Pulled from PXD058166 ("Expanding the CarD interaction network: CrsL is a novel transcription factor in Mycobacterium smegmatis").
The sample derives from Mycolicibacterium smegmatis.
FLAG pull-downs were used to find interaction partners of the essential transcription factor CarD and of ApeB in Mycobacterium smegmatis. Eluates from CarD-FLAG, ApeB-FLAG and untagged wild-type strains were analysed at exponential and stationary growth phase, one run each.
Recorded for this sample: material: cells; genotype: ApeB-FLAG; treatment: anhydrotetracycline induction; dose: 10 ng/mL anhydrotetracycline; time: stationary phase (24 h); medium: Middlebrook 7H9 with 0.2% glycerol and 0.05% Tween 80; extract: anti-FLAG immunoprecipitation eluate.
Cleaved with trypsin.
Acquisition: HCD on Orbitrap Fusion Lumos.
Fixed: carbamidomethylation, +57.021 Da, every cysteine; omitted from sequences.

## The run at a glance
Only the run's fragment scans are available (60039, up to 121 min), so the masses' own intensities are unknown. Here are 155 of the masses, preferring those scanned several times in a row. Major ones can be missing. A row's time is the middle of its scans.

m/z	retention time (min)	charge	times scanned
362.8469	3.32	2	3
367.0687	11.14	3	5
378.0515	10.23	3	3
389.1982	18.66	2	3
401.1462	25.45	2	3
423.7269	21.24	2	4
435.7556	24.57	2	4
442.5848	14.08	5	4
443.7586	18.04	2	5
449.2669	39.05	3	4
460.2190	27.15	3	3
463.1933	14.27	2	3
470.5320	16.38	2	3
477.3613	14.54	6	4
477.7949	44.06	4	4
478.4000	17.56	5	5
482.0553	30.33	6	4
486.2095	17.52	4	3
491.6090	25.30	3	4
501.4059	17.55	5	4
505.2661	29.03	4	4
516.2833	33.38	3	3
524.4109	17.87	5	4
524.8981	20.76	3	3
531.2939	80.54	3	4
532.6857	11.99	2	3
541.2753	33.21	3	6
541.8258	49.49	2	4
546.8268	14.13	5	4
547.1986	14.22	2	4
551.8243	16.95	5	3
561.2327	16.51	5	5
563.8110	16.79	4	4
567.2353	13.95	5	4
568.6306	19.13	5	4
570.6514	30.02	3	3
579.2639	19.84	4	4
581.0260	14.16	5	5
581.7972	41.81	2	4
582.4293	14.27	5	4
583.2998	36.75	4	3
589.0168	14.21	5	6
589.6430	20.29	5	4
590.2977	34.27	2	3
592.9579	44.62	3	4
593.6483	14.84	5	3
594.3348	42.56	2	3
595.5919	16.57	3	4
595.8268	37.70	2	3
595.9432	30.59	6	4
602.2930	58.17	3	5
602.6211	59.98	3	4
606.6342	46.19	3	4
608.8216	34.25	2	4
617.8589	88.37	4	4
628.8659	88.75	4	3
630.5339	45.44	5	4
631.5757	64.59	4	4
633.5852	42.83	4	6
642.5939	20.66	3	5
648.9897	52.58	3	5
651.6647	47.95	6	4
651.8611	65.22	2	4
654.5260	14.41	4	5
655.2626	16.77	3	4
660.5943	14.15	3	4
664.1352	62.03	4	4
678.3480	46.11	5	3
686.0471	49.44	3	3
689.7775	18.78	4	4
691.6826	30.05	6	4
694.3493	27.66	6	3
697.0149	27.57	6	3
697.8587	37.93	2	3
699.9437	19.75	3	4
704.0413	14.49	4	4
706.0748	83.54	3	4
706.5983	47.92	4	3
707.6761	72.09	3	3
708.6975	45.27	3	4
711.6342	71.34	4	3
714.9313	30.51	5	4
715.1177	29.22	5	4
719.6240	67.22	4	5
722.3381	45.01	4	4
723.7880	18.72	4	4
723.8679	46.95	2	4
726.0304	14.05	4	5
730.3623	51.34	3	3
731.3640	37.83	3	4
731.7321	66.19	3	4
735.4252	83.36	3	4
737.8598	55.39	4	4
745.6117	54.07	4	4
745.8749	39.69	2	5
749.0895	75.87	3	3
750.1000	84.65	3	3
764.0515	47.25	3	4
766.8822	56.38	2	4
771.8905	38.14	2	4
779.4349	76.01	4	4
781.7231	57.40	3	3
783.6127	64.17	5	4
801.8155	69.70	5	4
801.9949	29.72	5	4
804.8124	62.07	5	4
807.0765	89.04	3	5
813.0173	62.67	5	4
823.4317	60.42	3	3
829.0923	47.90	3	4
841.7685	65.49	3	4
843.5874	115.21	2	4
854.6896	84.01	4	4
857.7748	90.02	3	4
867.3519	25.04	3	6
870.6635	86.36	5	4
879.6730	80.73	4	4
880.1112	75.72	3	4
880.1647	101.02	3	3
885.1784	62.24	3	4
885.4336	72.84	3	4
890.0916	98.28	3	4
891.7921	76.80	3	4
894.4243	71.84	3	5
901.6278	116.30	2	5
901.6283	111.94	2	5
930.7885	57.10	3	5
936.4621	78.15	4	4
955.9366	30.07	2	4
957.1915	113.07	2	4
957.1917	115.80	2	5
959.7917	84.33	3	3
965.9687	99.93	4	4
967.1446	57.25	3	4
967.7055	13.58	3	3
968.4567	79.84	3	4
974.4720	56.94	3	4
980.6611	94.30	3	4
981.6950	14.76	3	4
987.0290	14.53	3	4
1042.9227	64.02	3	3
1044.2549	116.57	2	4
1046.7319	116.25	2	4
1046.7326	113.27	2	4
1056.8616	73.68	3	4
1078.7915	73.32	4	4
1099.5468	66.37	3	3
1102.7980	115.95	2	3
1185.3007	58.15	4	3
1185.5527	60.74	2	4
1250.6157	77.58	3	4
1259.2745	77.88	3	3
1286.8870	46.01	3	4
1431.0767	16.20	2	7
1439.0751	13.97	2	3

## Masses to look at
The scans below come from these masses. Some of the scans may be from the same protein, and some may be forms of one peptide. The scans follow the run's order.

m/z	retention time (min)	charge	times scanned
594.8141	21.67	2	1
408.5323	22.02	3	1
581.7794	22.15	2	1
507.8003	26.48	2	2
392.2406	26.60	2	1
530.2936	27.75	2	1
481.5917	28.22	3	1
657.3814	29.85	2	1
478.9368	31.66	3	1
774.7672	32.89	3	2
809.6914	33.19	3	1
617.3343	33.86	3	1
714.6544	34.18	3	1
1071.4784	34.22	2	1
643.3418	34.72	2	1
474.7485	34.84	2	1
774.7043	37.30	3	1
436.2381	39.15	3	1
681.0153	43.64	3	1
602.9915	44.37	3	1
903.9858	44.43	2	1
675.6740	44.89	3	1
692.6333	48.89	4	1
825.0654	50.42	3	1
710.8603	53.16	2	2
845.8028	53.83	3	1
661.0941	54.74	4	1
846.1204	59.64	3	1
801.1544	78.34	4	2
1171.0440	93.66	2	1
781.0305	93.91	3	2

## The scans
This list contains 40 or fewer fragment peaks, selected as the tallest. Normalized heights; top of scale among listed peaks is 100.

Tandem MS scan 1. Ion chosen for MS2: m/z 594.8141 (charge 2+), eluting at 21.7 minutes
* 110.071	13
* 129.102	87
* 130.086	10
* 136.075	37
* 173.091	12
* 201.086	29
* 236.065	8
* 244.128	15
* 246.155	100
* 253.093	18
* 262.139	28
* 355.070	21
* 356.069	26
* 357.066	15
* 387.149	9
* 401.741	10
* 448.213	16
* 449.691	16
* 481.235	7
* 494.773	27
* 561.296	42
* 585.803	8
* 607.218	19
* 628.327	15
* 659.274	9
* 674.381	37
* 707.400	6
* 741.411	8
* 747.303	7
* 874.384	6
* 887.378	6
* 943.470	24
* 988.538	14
Possible sequences:
#1 AEADKLLSDAR - 0.99
Protein: Cell wall synthesis protein Wag31 (wag31, A0R006)
Annotation: 173.091: a2, 201.086: b2, 244.128: a3, 246.155: y2, 387.149: b4, 401.741: y7^2, 448.213: y4, 494.773: y9^2, 561.296: y5, 585.803: precursor-H2O^2, 628.327: b6, 674.381: y6, 741.411: b7, 943.470: b9, 988.538: y9

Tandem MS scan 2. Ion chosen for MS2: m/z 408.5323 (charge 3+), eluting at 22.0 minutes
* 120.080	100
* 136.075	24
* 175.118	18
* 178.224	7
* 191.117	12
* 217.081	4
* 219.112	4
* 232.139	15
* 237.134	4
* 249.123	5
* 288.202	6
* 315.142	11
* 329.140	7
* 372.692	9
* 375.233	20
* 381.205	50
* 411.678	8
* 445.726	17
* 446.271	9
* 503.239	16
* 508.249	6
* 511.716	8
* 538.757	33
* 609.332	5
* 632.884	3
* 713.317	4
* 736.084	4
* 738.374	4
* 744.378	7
Possible sequences:
#1 FADEPRFEGR - 0.99
Protein: Cell division protein SepF (sepF, A0R008)
Annotation: 120.080: imm(F), 175.118: y1, 191.117: a2, 219.112: b2, 232.139: y2, 372.692: y6-NH3^2, 381.205: y6^2, 445.726: y7^2, 503.239: y8^2, 508.249: y4, 538.757: y9^2, 744.378: y6-NH3
Probably mixed in: FEGHDVHAEYASLR, 4+, precursor 408.45. Ions: 288.202: y2, 375.233: y3, 446.271: y4, 609.332: y5, 738.374: y6

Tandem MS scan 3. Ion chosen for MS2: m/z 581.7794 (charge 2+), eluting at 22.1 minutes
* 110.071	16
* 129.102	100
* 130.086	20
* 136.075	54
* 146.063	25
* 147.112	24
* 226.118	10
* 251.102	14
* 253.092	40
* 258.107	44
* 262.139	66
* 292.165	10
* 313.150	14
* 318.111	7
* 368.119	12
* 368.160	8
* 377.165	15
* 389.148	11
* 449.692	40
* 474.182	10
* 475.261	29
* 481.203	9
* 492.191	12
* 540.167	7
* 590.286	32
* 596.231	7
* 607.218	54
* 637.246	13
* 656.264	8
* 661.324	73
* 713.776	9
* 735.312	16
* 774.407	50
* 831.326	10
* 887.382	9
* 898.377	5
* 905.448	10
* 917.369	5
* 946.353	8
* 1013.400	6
Possible sequences:
#1 ADAMLADAQTR - 0.99
Protein: Cell wall synthesis protein Wag31 (wag31, A0R006)
Annotation: 258.107: b3, 318.111: DAM internal, 389.148: b4, 475.261: y4, 590.286: y5, 661.324: y6, 774.407: y7, 887.382: b9, 905.448: y8

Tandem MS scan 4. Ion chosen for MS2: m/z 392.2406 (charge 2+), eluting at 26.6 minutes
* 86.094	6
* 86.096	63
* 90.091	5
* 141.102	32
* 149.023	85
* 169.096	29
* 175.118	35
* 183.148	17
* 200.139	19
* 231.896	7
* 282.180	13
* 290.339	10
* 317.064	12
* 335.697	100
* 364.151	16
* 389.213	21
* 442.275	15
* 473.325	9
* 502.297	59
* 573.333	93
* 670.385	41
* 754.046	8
Possible sequences: unassigned

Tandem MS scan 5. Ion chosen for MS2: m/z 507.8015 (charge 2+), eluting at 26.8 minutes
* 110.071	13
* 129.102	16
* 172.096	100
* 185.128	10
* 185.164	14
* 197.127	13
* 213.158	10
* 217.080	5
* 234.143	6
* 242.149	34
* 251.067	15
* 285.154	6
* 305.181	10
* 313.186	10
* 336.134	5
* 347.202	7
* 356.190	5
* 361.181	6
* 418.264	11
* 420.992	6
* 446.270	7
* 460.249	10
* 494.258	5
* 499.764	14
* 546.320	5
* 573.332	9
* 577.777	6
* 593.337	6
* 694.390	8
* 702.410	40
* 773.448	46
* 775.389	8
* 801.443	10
Possible sequences:
#1 GAIAGVQIASK - 0.99
Protein: Peptidoglycan D,D-transpeptidase PbpA (pbpA, A0QNG3)
Annotation: 129.102: y1-H2O, 234.143: y2, 242.149: b3, 285.154: GVQ internal, 305.181: y3, 313.186: b4, 356.190: AGVQ internal, 418.264: y4, 546.320: y5, 702.410: y7, 773.448: y8

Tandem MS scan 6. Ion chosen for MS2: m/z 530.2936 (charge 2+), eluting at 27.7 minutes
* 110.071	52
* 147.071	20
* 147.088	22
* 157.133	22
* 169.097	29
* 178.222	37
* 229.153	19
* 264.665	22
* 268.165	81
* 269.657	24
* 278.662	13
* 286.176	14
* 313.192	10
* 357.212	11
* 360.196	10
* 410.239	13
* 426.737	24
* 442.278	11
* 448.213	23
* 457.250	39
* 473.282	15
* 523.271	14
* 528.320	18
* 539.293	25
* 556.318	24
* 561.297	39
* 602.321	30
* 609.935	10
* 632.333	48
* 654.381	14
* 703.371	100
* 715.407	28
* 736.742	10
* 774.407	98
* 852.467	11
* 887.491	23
Possible sequences:
#1 ATIAAALREGS - 0.99
Protein: Peptidoglycan D,D-transpeptidase PbpA (pbpA, A0QNG3)
Annotation: 268.165: b3-H2O, 286.176: b3, 357.212: b4, 410.239: b5-H2O, 448.213: y4, 561.297: y5, 632.333: y6, 703.371: y7, 774.407: y8, 887.491: y9

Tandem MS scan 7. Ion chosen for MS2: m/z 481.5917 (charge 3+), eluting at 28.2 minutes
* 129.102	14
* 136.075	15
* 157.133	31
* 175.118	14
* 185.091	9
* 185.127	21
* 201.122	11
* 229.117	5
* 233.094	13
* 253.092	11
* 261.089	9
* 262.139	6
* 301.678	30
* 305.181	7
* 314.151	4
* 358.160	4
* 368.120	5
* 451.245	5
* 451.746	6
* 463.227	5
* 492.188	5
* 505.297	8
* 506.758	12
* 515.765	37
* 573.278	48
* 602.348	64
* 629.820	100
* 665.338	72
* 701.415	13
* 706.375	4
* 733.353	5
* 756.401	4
Possible sequences:
#1 LALDEQAEELRR - 0.99
Protein: histidine kinase (MSMEG_6130, A0R5B3)
Annotation: 157.133: a2, 175.118: y1, 185.127: b2, 201.122: LD-CO internal, 229.117: LD internal, 358.160: LDE internal, 451.245: y7^2, 506.758: y8-H2O^2, 515.765: y8^2, 573.278: y9^2, 629.820: y10^2, 665.338: y11^2, 756.401: y6-NH3
Probably mixed in: EMVPSLGTK, 2+, precursor 481.26. Ions: 261.089: b2, 305.181: y3, 505.297: y5, 602.348: y6, 701.415: y7

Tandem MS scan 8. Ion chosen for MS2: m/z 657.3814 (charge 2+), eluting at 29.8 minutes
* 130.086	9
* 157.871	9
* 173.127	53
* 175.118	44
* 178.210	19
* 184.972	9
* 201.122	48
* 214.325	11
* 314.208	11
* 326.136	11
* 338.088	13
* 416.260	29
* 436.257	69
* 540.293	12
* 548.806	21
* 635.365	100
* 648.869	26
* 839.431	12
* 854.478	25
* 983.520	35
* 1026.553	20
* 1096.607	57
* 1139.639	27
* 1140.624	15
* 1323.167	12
Possible sequences:
#1 TVLEGRLEQLR - 0.99
Protein: Cell wall synthesis protein Wag31 (wag31, A0R006)
Annotation: 173.127: a2, 175.118: y1, 201.122: b2, 314.208: b3, 416.260: y3, 436.257: y7^2, 548.806: y9-NH3^2, 648.869: precursor-NH3^2, 854.478: y7-NH3, 983.520: y8-NH3, 1026.553: b9, 1096.607: y9-NH3, 1139.639: b10

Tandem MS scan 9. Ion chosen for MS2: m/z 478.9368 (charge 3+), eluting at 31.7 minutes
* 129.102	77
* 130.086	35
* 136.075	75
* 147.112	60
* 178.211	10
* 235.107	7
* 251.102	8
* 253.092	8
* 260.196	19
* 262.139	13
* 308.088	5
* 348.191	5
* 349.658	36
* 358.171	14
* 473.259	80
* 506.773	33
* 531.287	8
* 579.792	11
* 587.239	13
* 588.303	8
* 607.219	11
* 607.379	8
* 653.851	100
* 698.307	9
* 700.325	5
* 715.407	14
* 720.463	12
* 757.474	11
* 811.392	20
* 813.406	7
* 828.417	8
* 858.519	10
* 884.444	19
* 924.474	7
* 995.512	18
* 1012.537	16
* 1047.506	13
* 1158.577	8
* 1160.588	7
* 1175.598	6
Possible sequences:
#1 KGEREDLIAYLK - 0.99
Protein: Cytochrome c (CYCS, P62894, Bos taurus), a common contaminant
Annotation: 129.102: y1-H2O, 130.086: y1-NH3, 136.075: imm(Y), 147.112: y1, 235.107: AY internal, 260.196: y2, 348.191: IAY internal, 349.658: b6-NH3^2, 358.171: b6^2, 473.259: precursor-NH3^3, 506.773: b9^2, 579.792: b10-NH3^2, 588.303: b10^2, 607.379: y5, 653.851: y11^2, 698.307: b6-NH3, 720.463: y6, 811.392: b7-NH3, 828.417: b7, 924.474: b8-NH3, 995.512: b9-NH3, 1012.537: b9, 1158.577: b10-NH3, 1175.598: b10

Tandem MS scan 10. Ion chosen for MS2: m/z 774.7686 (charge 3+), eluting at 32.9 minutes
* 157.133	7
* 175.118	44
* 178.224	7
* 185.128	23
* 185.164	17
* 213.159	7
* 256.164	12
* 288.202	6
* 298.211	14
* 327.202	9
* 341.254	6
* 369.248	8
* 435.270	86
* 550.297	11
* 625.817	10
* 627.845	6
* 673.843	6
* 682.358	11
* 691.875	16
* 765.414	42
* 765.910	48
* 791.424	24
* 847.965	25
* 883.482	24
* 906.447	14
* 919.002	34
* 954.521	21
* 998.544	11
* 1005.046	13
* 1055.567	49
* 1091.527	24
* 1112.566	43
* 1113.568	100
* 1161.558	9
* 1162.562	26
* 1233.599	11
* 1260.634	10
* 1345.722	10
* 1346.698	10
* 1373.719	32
Possible sequences:
#1 VITTAAALQAGARPQTQLTSAPR - 0.90
Protein: Peptidoglycan D,D-transpeptidase PbpA (pbpA, A0QNG3)
Annotation: 175.118: y1, 185.164: a2, 213.159: b2, 256.164: AAL internal, 327.202: AAAL internal, 627.845: y11^2, 691.875: y13^2, 791.424: y15^2, 847.965: y16^2, 883.482: y17^2, 919.002: y18^2, 954.521: y19^2, 1005.046: y20^2, 1055.567: y21^2
Probably mixed in: IALAAGQSREDFLR, 2+, precursor 773.92. Ions: 185.128: b2, 288.202: y2, 298.211: b3, 369.248: b4, 435.270: y3, 550.297: y4, 1112.566: b11

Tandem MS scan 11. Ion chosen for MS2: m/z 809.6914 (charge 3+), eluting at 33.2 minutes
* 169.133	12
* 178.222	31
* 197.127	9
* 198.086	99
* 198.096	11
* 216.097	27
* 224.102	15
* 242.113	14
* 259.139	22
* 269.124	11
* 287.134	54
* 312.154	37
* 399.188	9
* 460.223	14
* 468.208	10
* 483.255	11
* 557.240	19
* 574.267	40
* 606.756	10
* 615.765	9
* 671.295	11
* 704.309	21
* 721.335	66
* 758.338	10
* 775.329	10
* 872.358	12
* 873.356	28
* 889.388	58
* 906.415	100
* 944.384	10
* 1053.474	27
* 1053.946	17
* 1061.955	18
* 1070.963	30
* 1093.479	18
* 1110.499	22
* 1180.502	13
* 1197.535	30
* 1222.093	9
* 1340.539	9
Possible sequences:
#1 GSAAPVDSSANSDASGFGQFNRGNN - 0.90
Protein: Cell wall synthesis protein Wag31 (wag31, A0R006)
Annotation: 169.133: PV-CO internal, 197.127: PV internal, 198.086: b3-H2O, 216.097: b3, 259.139: a4, 269.124: b4-H2O, 287.134: b4, 312.154: PVD internal, 399.188: PVDS internal, 460.223: y4, 483.255: b6, 557.240: y5-NH3, 574.267: y5, 704.309: y6-NH3, 721.335: y6, 889.388: y8-NH3, 906.415: y8, 1053.474: y9, 1053.946: b22-NH3^2, 1061.955: y21-H2O^2, 1070.963: y21^2, 1093.479: y10-NH3, 1110.499: y10, 1180.502: y11-NH3, 1197.535: y11

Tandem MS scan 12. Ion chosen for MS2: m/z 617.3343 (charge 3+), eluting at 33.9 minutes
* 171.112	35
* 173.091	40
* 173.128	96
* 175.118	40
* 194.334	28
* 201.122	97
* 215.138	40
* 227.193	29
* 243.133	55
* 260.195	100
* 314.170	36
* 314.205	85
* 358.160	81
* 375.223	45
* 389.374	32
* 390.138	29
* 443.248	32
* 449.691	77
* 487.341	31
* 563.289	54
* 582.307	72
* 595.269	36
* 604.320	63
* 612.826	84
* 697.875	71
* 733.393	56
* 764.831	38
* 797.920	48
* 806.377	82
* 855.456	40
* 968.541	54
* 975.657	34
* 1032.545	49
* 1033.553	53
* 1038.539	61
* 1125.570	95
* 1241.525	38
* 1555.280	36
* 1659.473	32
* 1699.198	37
Possible sequences:
#1 AALEAGIVSGGGTALAQAHR - 0.90
Protein: Chaperonin-like protein MimG (mimG, A0QTV4)
Annotation: 175.118: y1, 314.170: ALE internal, 563.289: y12^2, 582.307: y5, 612.826: y13^2, 697.875: y15^2, 733.393: y16^2, 797.920: y17^2, 1038.539: y11, 1125.570: y12

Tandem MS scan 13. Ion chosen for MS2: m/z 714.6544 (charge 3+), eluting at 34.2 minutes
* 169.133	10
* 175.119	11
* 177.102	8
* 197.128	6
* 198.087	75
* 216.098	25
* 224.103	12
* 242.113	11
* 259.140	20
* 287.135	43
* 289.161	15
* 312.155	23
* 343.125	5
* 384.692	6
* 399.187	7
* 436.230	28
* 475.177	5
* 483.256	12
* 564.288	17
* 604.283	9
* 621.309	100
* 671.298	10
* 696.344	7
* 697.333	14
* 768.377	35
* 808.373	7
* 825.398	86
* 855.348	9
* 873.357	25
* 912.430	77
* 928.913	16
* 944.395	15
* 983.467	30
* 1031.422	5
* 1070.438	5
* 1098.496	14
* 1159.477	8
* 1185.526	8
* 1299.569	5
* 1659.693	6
Compared with scan 11, this peptide measures about 285.11 Da lighter. Shared peaks include that scan's b3, b4 and b6. Shifted by that mass: that scan's y4 to 175.119 (y1 here), y5 to 289.161 (y2 here), y6 to 436.230 (y3 here), y8 to 621.309 (y5 here), y9 to 768.377 (y6 here).
Possible sequences:
#1 GSAAPVDSSANSDASGFGQFNR - 0.99
Protein: Cell wall synthesis protein Wag31 (wag31, A0R006)
Annotation: 169.133: PV-CO internal, 175.119: y1, 197.128: PV internal, 198.087: b3-H2O, 216.098: b3, 259.140: a4, 287.135: b4, 289.161: y2, 312.155: PVD internal, 384.692: y6^2, 399.187: PVDS internal, 436.230: y3, 483.256: b6, 564.288: y4, 604.283: y5-NH3, 621.309: y5, 768.377: y6, 808.373: y7-NH3, 825.398: y7, 912.430: y8, 983.467: y9, 1098.496: y10, 1159.477: b13, 1185.526: y11, 1299.569: y12, 1659.693: y16

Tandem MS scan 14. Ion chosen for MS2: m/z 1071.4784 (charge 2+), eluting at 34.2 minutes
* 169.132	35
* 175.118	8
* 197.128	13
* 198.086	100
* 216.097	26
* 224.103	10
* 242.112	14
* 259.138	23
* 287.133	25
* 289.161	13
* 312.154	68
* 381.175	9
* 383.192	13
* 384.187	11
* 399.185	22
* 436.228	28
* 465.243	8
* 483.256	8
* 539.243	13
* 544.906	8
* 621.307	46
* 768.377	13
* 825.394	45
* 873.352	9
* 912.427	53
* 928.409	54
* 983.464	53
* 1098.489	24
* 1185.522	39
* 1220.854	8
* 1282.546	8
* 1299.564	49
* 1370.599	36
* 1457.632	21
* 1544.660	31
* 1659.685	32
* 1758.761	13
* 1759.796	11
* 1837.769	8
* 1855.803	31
Same neutral mass as scan 13, at another charge and at about the same time. Shared peaks include that scan's y6, y7, y8, y9, y10, y11, y12 and y16.
Possible sequences:
#1 GSAAPVDSSANSDASGFGQFNR - 0.99
Protein: Cell wall synthesis protein Wag31 (wag31, A0R006)
Annotation: 169.132: PV-CO internal, 175.118: y1, 197.128: PV internal, 198.086: b3-H2O, 216.097: b3, 259.138: a4, 287.133: b4, 289.161: y2, 312.154: PVD internal, 383.192: APVD internal, 384.187: b5, 399.185: PVDS internal, 436.228: y3, 465.243: b6-H2O, 483.256: b6, 621.307: y5, 768.377: y6, 825.394: y7, 912.427: y8, 928.409: y18^2, 983.464: y9, 1098.489: y10, 1185.522: y11, 1282.546: y12-NH3, 1299.564: y12, 1370.599: y13, 1457.632: y14, 1544.660: y15, 1659.685: y16, 1758.761: y17, 1855.803: y18

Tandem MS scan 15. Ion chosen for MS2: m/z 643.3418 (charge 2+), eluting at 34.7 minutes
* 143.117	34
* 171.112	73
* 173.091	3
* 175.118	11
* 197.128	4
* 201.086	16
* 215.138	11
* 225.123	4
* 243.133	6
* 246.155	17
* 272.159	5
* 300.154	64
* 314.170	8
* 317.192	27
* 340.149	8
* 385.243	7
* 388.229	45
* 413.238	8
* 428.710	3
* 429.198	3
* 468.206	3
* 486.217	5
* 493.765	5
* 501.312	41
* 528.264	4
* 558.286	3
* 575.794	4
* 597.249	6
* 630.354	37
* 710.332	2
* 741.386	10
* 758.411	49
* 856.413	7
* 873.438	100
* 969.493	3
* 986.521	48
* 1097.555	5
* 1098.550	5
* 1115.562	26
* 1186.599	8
Possible sequences:
#1 VAELDQELAAAR - 0.99
Protein: Cell wall synthesis protein Wag31 (wag31, A0R006)
Annotation: 143.117: a2, 171.112: b2, 173.091: AE-CO internal, 175.118: y1, 201.086: AE internal, 215.138: EL-CO internal, 225.123: EL-H2O internal, 243.133: EL internal, 246.155: y2, 272.159: a3, 300.154: b3, 314.170: AEL internal, 317.192: y3, 385.243: a4, 388.229: y4, 413.238: b4, 428.710: y8-NH3^2, 429.198: AELD internal, 486.217: ELDQ internal, 493.765: y9^2, 501.312: y5, 528.264: b5, 558.286: y10^2, 630.354: y6, 741.386: y7-NH3, 758.411: y7, 856.413: y8-NH3, 873.438: y8, 969.493: b9, 986.521: y9, 1097.555: y10-H2O, 1098.550: y10-H2O M+1, 1115.562: y10, 1186.599: y11

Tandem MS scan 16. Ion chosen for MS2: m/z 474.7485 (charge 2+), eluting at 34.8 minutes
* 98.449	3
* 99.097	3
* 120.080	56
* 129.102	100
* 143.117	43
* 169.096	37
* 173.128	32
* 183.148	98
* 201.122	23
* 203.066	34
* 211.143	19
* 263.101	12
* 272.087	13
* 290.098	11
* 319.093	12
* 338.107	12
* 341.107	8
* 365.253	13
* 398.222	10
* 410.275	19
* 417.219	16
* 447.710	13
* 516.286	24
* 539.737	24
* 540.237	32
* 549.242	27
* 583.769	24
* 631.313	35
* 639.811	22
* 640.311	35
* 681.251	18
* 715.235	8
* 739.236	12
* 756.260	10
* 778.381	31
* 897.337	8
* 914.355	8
Possible sequences:
#1 GLFDVQNR - 0.98
Protein: histidine kinase (MSMEG_6130, A0R5B3)
Annotation: 120.080: imm(F), 143.117: a2, 417.219: y3, 516.286: y4, 631.313: y5, 778.381: y6

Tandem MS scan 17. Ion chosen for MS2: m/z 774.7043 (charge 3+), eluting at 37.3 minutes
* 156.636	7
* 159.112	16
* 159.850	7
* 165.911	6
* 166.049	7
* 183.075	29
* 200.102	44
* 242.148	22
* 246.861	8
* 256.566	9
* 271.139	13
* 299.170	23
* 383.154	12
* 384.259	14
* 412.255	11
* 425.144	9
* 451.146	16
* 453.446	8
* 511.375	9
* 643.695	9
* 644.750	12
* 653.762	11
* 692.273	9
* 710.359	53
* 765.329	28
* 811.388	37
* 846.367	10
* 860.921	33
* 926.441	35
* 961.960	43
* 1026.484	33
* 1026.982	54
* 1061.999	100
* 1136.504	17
Possible sequences:
#1 AQAEAMVSDARQTAETTVSEAR - 0.90
Protein: Cell wall synthesis protein Wag31 (wag31, A0R006)
Annotation: 183.075: b2-NH3, 200.102: b2, 271.139: b3, 383.154: b4-NH3, 710.359: y13^2, 811.388: y15^2, 860.921: y16^2, 926.441: y17^2, 961.960: y18^2, 1026.484: y19^2, 1026.982: y19^2 M+1, 1061.999: y20^2

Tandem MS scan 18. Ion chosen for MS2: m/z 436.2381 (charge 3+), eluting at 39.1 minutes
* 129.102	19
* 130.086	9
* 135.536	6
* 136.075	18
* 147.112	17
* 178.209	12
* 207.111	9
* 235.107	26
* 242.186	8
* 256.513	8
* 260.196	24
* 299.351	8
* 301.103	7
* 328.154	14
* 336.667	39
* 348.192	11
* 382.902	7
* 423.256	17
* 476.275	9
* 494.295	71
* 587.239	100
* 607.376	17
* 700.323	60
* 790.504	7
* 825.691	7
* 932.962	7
Relative to scan 9, this peptide measures about 128.10 Da lighter. The peaks in common include that scan's y1, y2 and y5. Shifted by that mass: that scan's b7 to 700.323 (b6 here).
Possible sequences:
#1 GEREDLIAYLK - 0.99
Protein: Cytochrome c (CYCS, P62894, Bos taurus), a common contaminant
Annotation: 129.102: y1-H2O, 130.086: y1-NH3, 136.075: imm(Y), 147.112: y1, 207.111: AY-CO internal, 235.107: AY internal, 242.186: y2-H2O, 260.196: y2, 348.192: IAY internal, 423.256: y3, 494.295: y4, 587.239: b5, 607.376: y5, 700.323: b6

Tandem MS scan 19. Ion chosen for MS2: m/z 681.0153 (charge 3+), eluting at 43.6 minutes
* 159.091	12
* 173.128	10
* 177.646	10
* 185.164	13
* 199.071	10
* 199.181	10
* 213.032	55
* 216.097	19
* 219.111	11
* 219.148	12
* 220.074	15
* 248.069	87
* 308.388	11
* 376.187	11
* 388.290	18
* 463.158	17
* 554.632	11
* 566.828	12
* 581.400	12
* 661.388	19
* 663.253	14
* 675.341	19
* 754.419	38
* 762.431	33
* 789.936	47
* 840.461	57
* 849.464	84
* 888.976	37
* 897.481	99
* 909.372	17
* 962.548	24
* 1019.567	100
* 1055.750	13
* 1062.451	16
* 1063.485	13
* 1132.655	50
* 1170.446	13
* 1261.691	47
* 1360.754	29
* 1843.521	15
Possible sequences:
#1 SCNTAFVELGLSTGTDKLK - 0.99
Protein: Peptidoglycan D,D-transpeptidase PbpA (pbpA, A0QNG3)
Annotation: 216.097: NT internal, 219.111: AF internal, 220.074: a2, 248.069: b2, 376.187: FVE internal, 388.290: y3, 463.158: b4, 566.828: y11^2, 661.388: y6, 663.253: b6-H2O, 675.341: precursor-NH3^3, 754.419: y14^2, 762.431: y7, 789.936: y15^2, 840.461: y16^2, 849.464: y8, 888.976: y17-NH3^2, 897.481: y17^2, 909.372: b8, 962.548: y9, 1019.567: y10, 1062.451: b10-NH3, 1132.655: y11, 1261.691: y12, 1360.754: y13

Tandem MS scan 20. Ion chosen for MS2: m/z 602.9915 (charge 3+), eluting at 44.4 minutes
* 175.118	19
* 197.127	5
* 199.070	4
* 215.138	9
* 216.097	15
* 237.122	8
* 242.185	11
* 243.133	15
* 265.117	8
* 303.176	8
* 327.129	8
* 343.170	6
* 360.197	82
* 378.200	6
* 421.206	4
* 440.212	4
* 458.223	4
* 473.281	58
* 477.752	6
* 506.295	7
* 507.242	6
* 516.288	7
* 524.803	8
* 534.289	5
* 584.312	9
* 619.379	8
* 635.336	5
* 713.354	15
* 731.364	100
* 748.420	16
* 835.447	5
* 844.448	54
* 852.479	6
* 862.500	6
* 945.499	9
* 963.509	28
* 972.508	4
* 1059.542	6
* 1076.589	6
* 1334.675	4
Possible sequences:
#1 LKTYLESQLEELGQR - 0.99
Protein: Cell wall synthesis protein Wag31 (wag31, A0R006)
Annotation: 175.118: y1, 215.138: LE-CO internal, 216.097: SQ internal, 237.122: TY-CO internal, 242.185: b2, 243.133: LE internal, 265.117: TY internal, 303.176: y2, 343.170: y3-NH3, 360.197: y3, 378.200: TYL internal, 458.223: LESQ internal, 473.281: y4, 477.752: y8-H2O^2, 506.295: b4, 507.242: TYLE internal, 584.312: y5-H2O, 619.379: b5, 713.354: y6-H2O, 731.364: y6, 748.420: b6, 835.447: b7, 844.448: y7, 945.499: b8-H2O, 963.509: b8, 972.508: y8, 1059.542: y9, 1076.589: b9, 1334.675: b11

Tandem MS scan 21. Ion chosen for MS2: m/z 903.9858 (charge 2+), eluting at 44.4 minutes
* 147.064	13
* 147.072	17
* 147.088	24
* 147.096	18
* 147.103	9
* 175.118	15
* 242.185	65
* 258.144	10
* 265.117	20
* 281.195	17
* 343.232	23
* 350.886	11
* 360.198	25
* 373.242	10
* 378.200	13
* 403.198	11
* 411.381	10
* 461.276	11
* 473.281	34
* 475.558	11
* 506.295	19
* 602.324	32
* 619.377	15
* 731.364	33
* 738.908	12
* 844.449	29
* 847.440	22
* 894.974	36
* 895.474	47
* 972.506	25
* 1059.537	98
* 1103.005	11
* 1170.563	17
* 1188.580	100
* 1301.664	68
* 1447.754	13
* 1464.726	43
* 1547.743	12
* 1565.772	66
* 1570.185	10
Same neutral mass as scan 20, at another charge and at about the same time. The peaks in common include that scan's b5, y1, y3, y4, y6, y7, y8 and y9.
Possible sequences:
#1 LKTYLESQLEELGQR - 0.99
Protein: Cell wall synthesis protein Wag31 (wag31, A0R006)
Annotation: 175.118: y1, 242.185: b2, 265.117: TY internal, 343.232: b3, 360.198: y3, 378.200: TYL internal, 473.281: y4, 506.295: b4, 602.324: y5, 619.377: b5, 731.364: y6, 844.449: y7, 847.440: y14^2, 894.974: precursor-H2O^2, 895.474: precursor-NH3^2, 972.506: y8, 1059.537: y9, 1170.563: y10-H2O, 1188.580: y10, 1301.664: y11, 1447.754: b12, 1464.726: y12, 1565.772: y13

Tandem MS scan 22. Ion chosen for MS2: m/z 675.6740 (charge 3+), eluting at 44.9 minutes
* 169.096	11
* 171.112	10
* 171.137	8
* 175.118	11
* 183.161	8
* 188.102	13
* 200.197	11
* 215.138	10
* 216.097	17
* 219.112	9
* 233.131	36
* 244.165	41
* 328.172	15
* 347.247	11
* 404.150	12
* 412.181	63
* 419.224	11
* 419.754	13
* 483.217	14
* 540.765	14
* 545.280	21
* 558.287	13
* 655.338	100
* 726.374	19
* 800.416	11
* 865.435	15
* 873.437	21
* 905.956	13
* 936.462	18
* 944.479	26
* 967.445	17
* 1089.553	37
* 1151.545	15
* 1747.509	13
Possible sequences:
#1 NTPPHAWYIAFAPAQDPK selected as M+1 - 0.90
Protein: Peptidoglycan D,D-transpeptidase PbpA (pbpA, A0QNG3)
Annotation: 169.096: AP internal, 188.102: a2, 216.097: b2, 219.112: AF internal, 244.165: y2, 328.172: y6^2, 412.181: PAQD internal, 540.765: b9^2, 558.287: y5, 655.338: y6, 726.374: y7, 873.437: y8, 944.479: y9, 967.445: b8, 1151.545: b10

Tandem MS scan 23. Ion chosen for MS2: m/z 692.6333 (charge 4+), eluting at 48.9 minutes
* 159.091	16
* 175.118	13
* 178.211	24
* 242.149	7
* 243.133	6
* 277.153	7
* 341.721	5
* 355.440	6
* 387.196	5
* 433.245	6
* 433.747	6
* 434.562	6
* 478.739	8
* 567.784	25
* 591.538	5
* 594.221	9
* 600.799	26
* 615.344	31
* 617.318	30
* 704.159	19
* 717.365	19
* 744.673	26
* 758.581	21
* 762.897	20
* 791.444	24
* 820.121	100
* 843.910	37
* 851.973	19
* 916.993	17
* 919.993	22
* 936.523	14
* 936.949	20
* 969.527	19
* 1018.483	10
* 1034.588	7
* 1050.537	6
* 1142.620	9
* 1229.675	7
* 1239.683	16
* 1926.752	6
Possible sequences:
#1 VVVRDPAGAALAEAAHPVNVLAANQWK - 0.90
Protein: DNA helicase (MSMEI_1217, I7FFQ2)
Annotation: 159.091: imm(W), 433.245: b9^2, 433.747: b9^2 M+1, 717.365: y6, 919.993: b19^2, 936.523: b10, 969.527: b20^2, 1142.620: y10, 1239.683: y11

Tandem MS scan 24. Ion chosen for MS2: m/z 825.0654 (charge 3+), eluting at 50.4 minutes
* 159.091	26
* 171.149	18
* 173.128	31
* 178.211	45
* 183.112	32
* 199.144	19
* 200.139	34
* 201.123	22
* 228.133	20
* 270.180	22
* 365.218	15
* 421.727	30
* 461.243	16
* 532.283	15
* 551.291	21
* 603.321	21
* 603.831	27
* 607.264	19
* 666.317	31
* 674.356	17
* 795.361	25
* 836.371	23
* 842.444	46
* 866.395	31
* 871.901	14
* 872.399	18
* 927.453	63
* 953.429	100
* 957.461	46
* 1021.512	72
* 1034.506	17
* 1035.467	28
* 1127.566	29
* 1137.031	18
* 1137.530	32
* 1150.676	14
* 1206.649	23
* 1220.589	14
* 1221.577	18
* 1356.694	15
Possible sequences:
#1 VTADDVYREGITTVSAEDFASAR - 0.90
Protein: Homoserine dehydrogenase (MSMEG_4957, A0R221)
Annotation: 173.128: a2, 183.112: b2-H2O, 201.123: b2, 551.291: y5, 666.317: y6, 795.361: y7, 866.395: y8, 953.429: y9, 1137.031: y21^2, 1137.530: y21^2 M+1

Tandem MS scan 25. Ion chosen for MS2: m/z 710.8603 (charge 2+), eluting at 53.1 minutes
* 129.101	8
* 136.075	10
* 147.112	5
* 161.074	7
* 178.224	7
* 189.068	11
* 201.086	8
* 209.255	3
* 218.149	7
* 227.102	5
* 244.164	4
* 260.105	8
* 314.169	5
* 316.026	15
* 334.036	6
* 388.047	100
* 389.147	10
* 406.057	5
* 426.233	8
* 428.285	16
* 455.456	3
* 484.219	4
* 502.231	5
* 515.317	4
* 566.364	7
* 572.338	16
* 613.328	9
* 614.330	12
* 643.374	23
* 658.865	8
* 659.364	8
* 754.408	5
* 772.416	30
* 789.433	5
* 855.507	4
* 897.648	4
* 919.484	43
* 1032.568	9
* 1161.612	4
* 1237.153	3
Possible sequences:
#1 GMAELFEAGSPLAK - 0.99
Protein: Cell division protein SepF (sepF, A0R008)
Annotation: 129.101: y1-H2O, 147.112: y1, 161.074: a2, 189.068: b2, 201.086: AE internal, 218.149: y2, 260.105: b3, 314.169: AEL internal, 389.147: b4, 428.285: y4, 484.219: b5-H2O, 502.231: b5, 515.317: y5, 572.338: y6, 643.374: y7, 754.408: y8-H2O, 772.416: y8, 919.484: y9, 1032.568: y10, 1161.612: y11

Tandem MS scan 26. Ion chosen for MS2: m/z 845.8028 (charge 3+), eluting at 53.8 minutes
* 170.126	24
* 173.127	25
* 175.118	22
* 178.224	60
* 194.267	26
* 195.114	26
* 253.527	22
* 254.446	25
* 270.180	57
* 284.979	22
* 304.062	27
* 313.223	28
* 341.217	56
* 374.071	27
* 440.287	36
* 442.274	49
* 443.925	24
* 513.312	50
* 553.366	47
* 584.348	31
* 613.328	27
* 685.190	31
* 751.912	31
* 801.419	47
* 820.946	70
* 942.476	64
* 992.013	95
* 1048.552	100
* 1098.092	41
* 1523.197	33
Possible sequences:
#1 VAVAVLVEDGGDRLSATGGALAAPIGR - 0.90
Protein: Peptidoglycan D,D-transpeptidase PbpA (pbpA, A0QNG3)
Annotation: 175.118: y1, 270.180: b3, 313.223: a4, 341.217: b4, 440.287: b5, 442.274: y4, 513.312: y5, 553.366: b6, 584.348: y6, 942.476: y20^2, 992.013: y21^2, 1048.552: y22^2, 1098.092: y23^2

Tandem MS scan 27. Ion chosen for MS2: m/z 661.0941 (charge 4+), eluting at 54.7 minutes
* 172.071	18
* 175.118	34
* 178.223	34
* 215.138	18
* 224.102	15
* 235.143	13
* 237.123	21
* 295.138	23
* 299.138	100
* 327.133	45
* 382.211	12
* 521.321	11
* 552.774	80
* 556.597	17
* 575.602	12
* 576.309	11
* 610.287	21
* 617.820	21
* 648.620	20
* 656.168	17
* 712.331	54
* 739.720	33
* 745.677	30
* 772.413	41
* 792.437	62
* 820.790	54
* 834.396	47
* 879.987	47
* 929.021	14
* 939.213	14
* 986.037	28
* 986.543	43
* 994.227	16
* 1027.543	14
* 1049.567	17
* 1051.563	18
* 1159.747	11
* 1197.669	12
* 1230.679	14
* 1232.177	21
Possible sequences:
#1 YYVNMNVADRPGVLSAVAAEFAKR - 0.90
Protein: Homoserine dehydrogenase (MSMEG_4957, A0R221)
Annotation: 175.118: y1, 299.138: a2, 327.133: b2, 521.321: y4, 772.413: y22^3, 792.437: y7, 929.021: y18^2, 986.037: y19^2, 986.543: y19^2 M+1, 1049.567: y10, 1051.563: y20^2

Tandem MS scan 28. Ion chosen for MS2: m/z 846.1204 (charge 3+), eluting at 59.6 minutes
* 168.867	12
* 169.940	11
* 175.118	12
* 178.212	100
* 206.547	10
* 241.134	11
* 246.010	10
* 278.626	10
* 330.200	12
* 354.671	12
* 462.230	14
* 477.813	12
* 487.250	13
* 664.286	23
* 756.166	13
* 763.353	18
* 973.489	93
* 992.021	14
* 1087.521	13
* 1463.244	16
Possible sequences:
#1 VAKLPTQLIDPSWNPLVSDDATR - 0.90
Protein: DNA helicase (MSMEI_1217, I7FFQ2)
Annotation: 175.118: y1, 462.230: y4, 487.250: y9^2, 664.286: y6, 763.353: y7, 973.489: y9, 1087.521: y10

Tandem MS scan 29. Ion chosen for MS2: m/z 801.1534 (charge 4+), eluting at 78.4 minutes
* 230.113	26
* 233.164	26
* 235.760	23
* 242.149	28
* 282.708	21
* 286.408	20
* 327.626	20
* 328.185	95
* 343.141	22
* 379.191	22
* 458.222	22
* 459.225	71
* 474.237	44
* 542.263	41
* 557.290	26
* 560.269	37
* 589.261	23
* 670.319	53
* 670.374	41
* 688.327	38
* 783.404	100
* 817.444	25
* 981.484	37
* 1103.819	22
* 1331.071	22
Possible sequences: no reliable match

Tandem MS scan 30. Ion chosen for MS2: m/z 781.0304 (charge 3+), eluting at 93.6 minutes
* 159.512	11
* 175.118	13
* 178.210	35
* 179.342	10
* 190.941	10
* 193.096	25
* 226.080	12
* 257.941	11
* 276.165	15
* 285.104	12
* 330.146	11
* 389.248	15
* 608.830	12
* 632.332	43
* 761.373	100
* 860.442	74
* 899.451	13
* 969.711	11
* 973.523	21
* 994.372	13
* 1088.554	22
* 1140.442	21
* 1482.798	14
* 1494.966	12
Possible sequences:
#1 GYNEDEVDAFLDLVENELTR - 0.90
Protein: Cell wall synthesis protein Wag31 (wag31, A0R006)
Annotation: 175.118: y1, 193.096: a2, 276.165: y2, 389.248: y3, 632.332: y5, 761.373: y6, 860.442: y7, 973.523: y8, 1088.554: y9, 1140.442: b10

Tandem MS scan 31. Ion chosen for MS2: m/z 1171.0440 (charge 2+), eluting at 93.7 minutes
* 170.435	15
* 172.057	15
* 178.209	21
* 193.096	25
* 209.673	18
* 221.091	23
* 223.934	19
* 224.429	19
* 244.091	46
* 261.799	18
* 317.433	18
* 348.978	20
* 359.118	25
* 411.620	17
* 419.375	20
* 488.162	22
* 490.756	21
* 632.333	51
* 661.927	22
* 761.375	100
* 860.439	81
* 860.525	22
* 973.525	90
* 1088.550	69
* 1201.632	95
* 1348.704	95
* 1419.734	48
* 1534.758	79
Same neutral mass as scan 30, at another charge and at about the same time. Shared peaks include scan 30's y5, y6, y7, y8 and y9.
Possible sequences:
#1 GYNEDEVDAFLDLVENELTR - 0.99
Protein: Cell wall synthesis protein Wag31 (wag31, A0R006)
Annotation: 193.096: a2, 221.091: b2, 244.091: NE internal, 359.118: NED internal, 488.162: NEDE internal, 632.333: y5, 761.375: y6, 860.439: y7, 973.525: y8, 1088.550: y9, 1201.632: y10, 1348.704: y11, 1419.734: y12, 1534.758: y13

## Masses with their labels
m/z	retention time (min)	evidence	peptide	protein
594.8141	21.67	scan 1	AEADKLLSDAR	wag31
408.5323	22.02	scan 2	FADEPRFEGR	sepF
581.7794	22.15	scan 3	ADAMLADAQTR	wag31
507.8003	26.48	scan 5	GAIAGVQIASK	pbpA
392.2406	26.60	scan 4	unknown	-
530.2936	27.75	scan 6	ATIAAALREGS	pbpA
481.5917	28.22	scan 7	LALDEQAEELRR	histidine kinase (A0R5B3)
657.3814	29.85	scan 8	TVLEGRLEQLR	wag31
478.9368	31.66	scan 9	KGEREDLIAYLK	CYCS of Bos taurus, a contaminant
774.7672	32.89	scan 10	VITTAAALQAGARPQTQLTSAPR	pbpA
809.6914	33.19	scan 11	GSAAPVDSSANSDASGFGQFNRGNN	wag31
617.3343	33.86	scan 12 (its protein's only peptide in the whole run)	AALEAGIVSGGGTALAQAHR	mimG (rests on one peptide)
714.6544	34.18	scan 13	GSAAPVDSSANSDASGFGQFNR	wag31
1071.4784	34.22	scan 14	GSAAPVDSSANSDASGFGQFNR	wag31
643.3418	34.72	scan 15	VAELDQELAAAR	wag31
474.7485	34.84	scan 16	GLFDVQNR	histidine kinase (A0R5B3)
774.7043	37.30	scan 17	AQAEAMVSDARQTAETTVSEAR	wag31
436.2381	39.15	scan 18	GEREDLIAYLK	CYCS of Bos taurus, a contaminant
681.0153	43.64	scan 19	SCNTAFVELGLSTGTDKLK	pbpA
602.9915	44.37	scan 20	LKTYLESQLEELGQR	wag31
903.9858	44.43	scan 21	LKTYLESQLEELGQR	wag31
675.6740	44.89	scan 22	NTPPHAWYIAFAPAQDPK selected as M+1	pbpA
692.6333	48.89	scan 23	VVVRDPAGAALAEAAHPVNVLAANQWK	DNA helicase (I7FFQ2)
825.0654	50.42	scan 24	VTADDVYREGITTVSAEDFASAR	Homoserine dehydrogenase (A0R221)
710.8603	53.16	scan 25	GMAELFEAGSPLAK	sepF
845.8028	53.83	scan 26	VAVAVLVEDGGDRLSATGGALAAPIGR	pbpA
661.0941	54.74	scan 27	YYVNMNVADRPGVLSAVAAEFAKR	Homoserine dehydrogenase (A0R221)
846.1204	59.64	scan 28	VAKLPTQLIDPSWNPLVSDDATR	DNA helicase (I7FFQ2)
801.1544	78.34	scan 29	unknown	-
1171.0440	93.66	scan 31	GYNEDEVDAFLDLVENELTR	wag31
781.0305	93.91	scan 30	GYNEDEVDAFLDLVENELTR	wag31

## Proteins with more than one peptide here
- Scans 1, 3, 8, 11, 13, 14, 15, 17, 20, 21, 30 and 31: 9 peptides of Cell wall synthesis protein Wag31 (wag31, A0R006). These scans cover residues 22-41, 53-64, 133-165, 168-178, 213-223 and 233-272 of its 272 residues.
- Scans 2 and 25: 2 peptides of Cell division protein SepF (sepF, A0R008). These scans cover residues 71-80 and 112-125 of its 214 residues.
- Scans 5, 6, 10, 19, 22 and 26: 6 peptides of Peptidoglycan D,D-transpeptidase PbpA (pbpA, A0QNG3). These scans cover residues 226-248, 281-299, 414-424 and 436-491 of its 491 residues.
- Scans 7 and 16: 2 peptides of histidine kinase (MSMEG_6130, A0R5B3). These scans cover residues 156-163 and 266-277 of its 525 residues.
- Scans 9 and 18: 2 peptides of Cytochrome c (CYCS, P62894, Bos taurus), a common contaminant. These scans cover residues 89-100 of its 105 residues.
- Scans 23 and 28: 2 peptides of DNA helicase (MSMEI_1217, I7FFQ2). These scans cover residues 276-302 and 1205-1227 of its 2122 residues.
- Scans 24 and 27: 2 peptides of Homoserine dehydrogenase (MSMEG_4957, A0R221). These scans cover residues 218-240 and 353-376 of its 439 residues.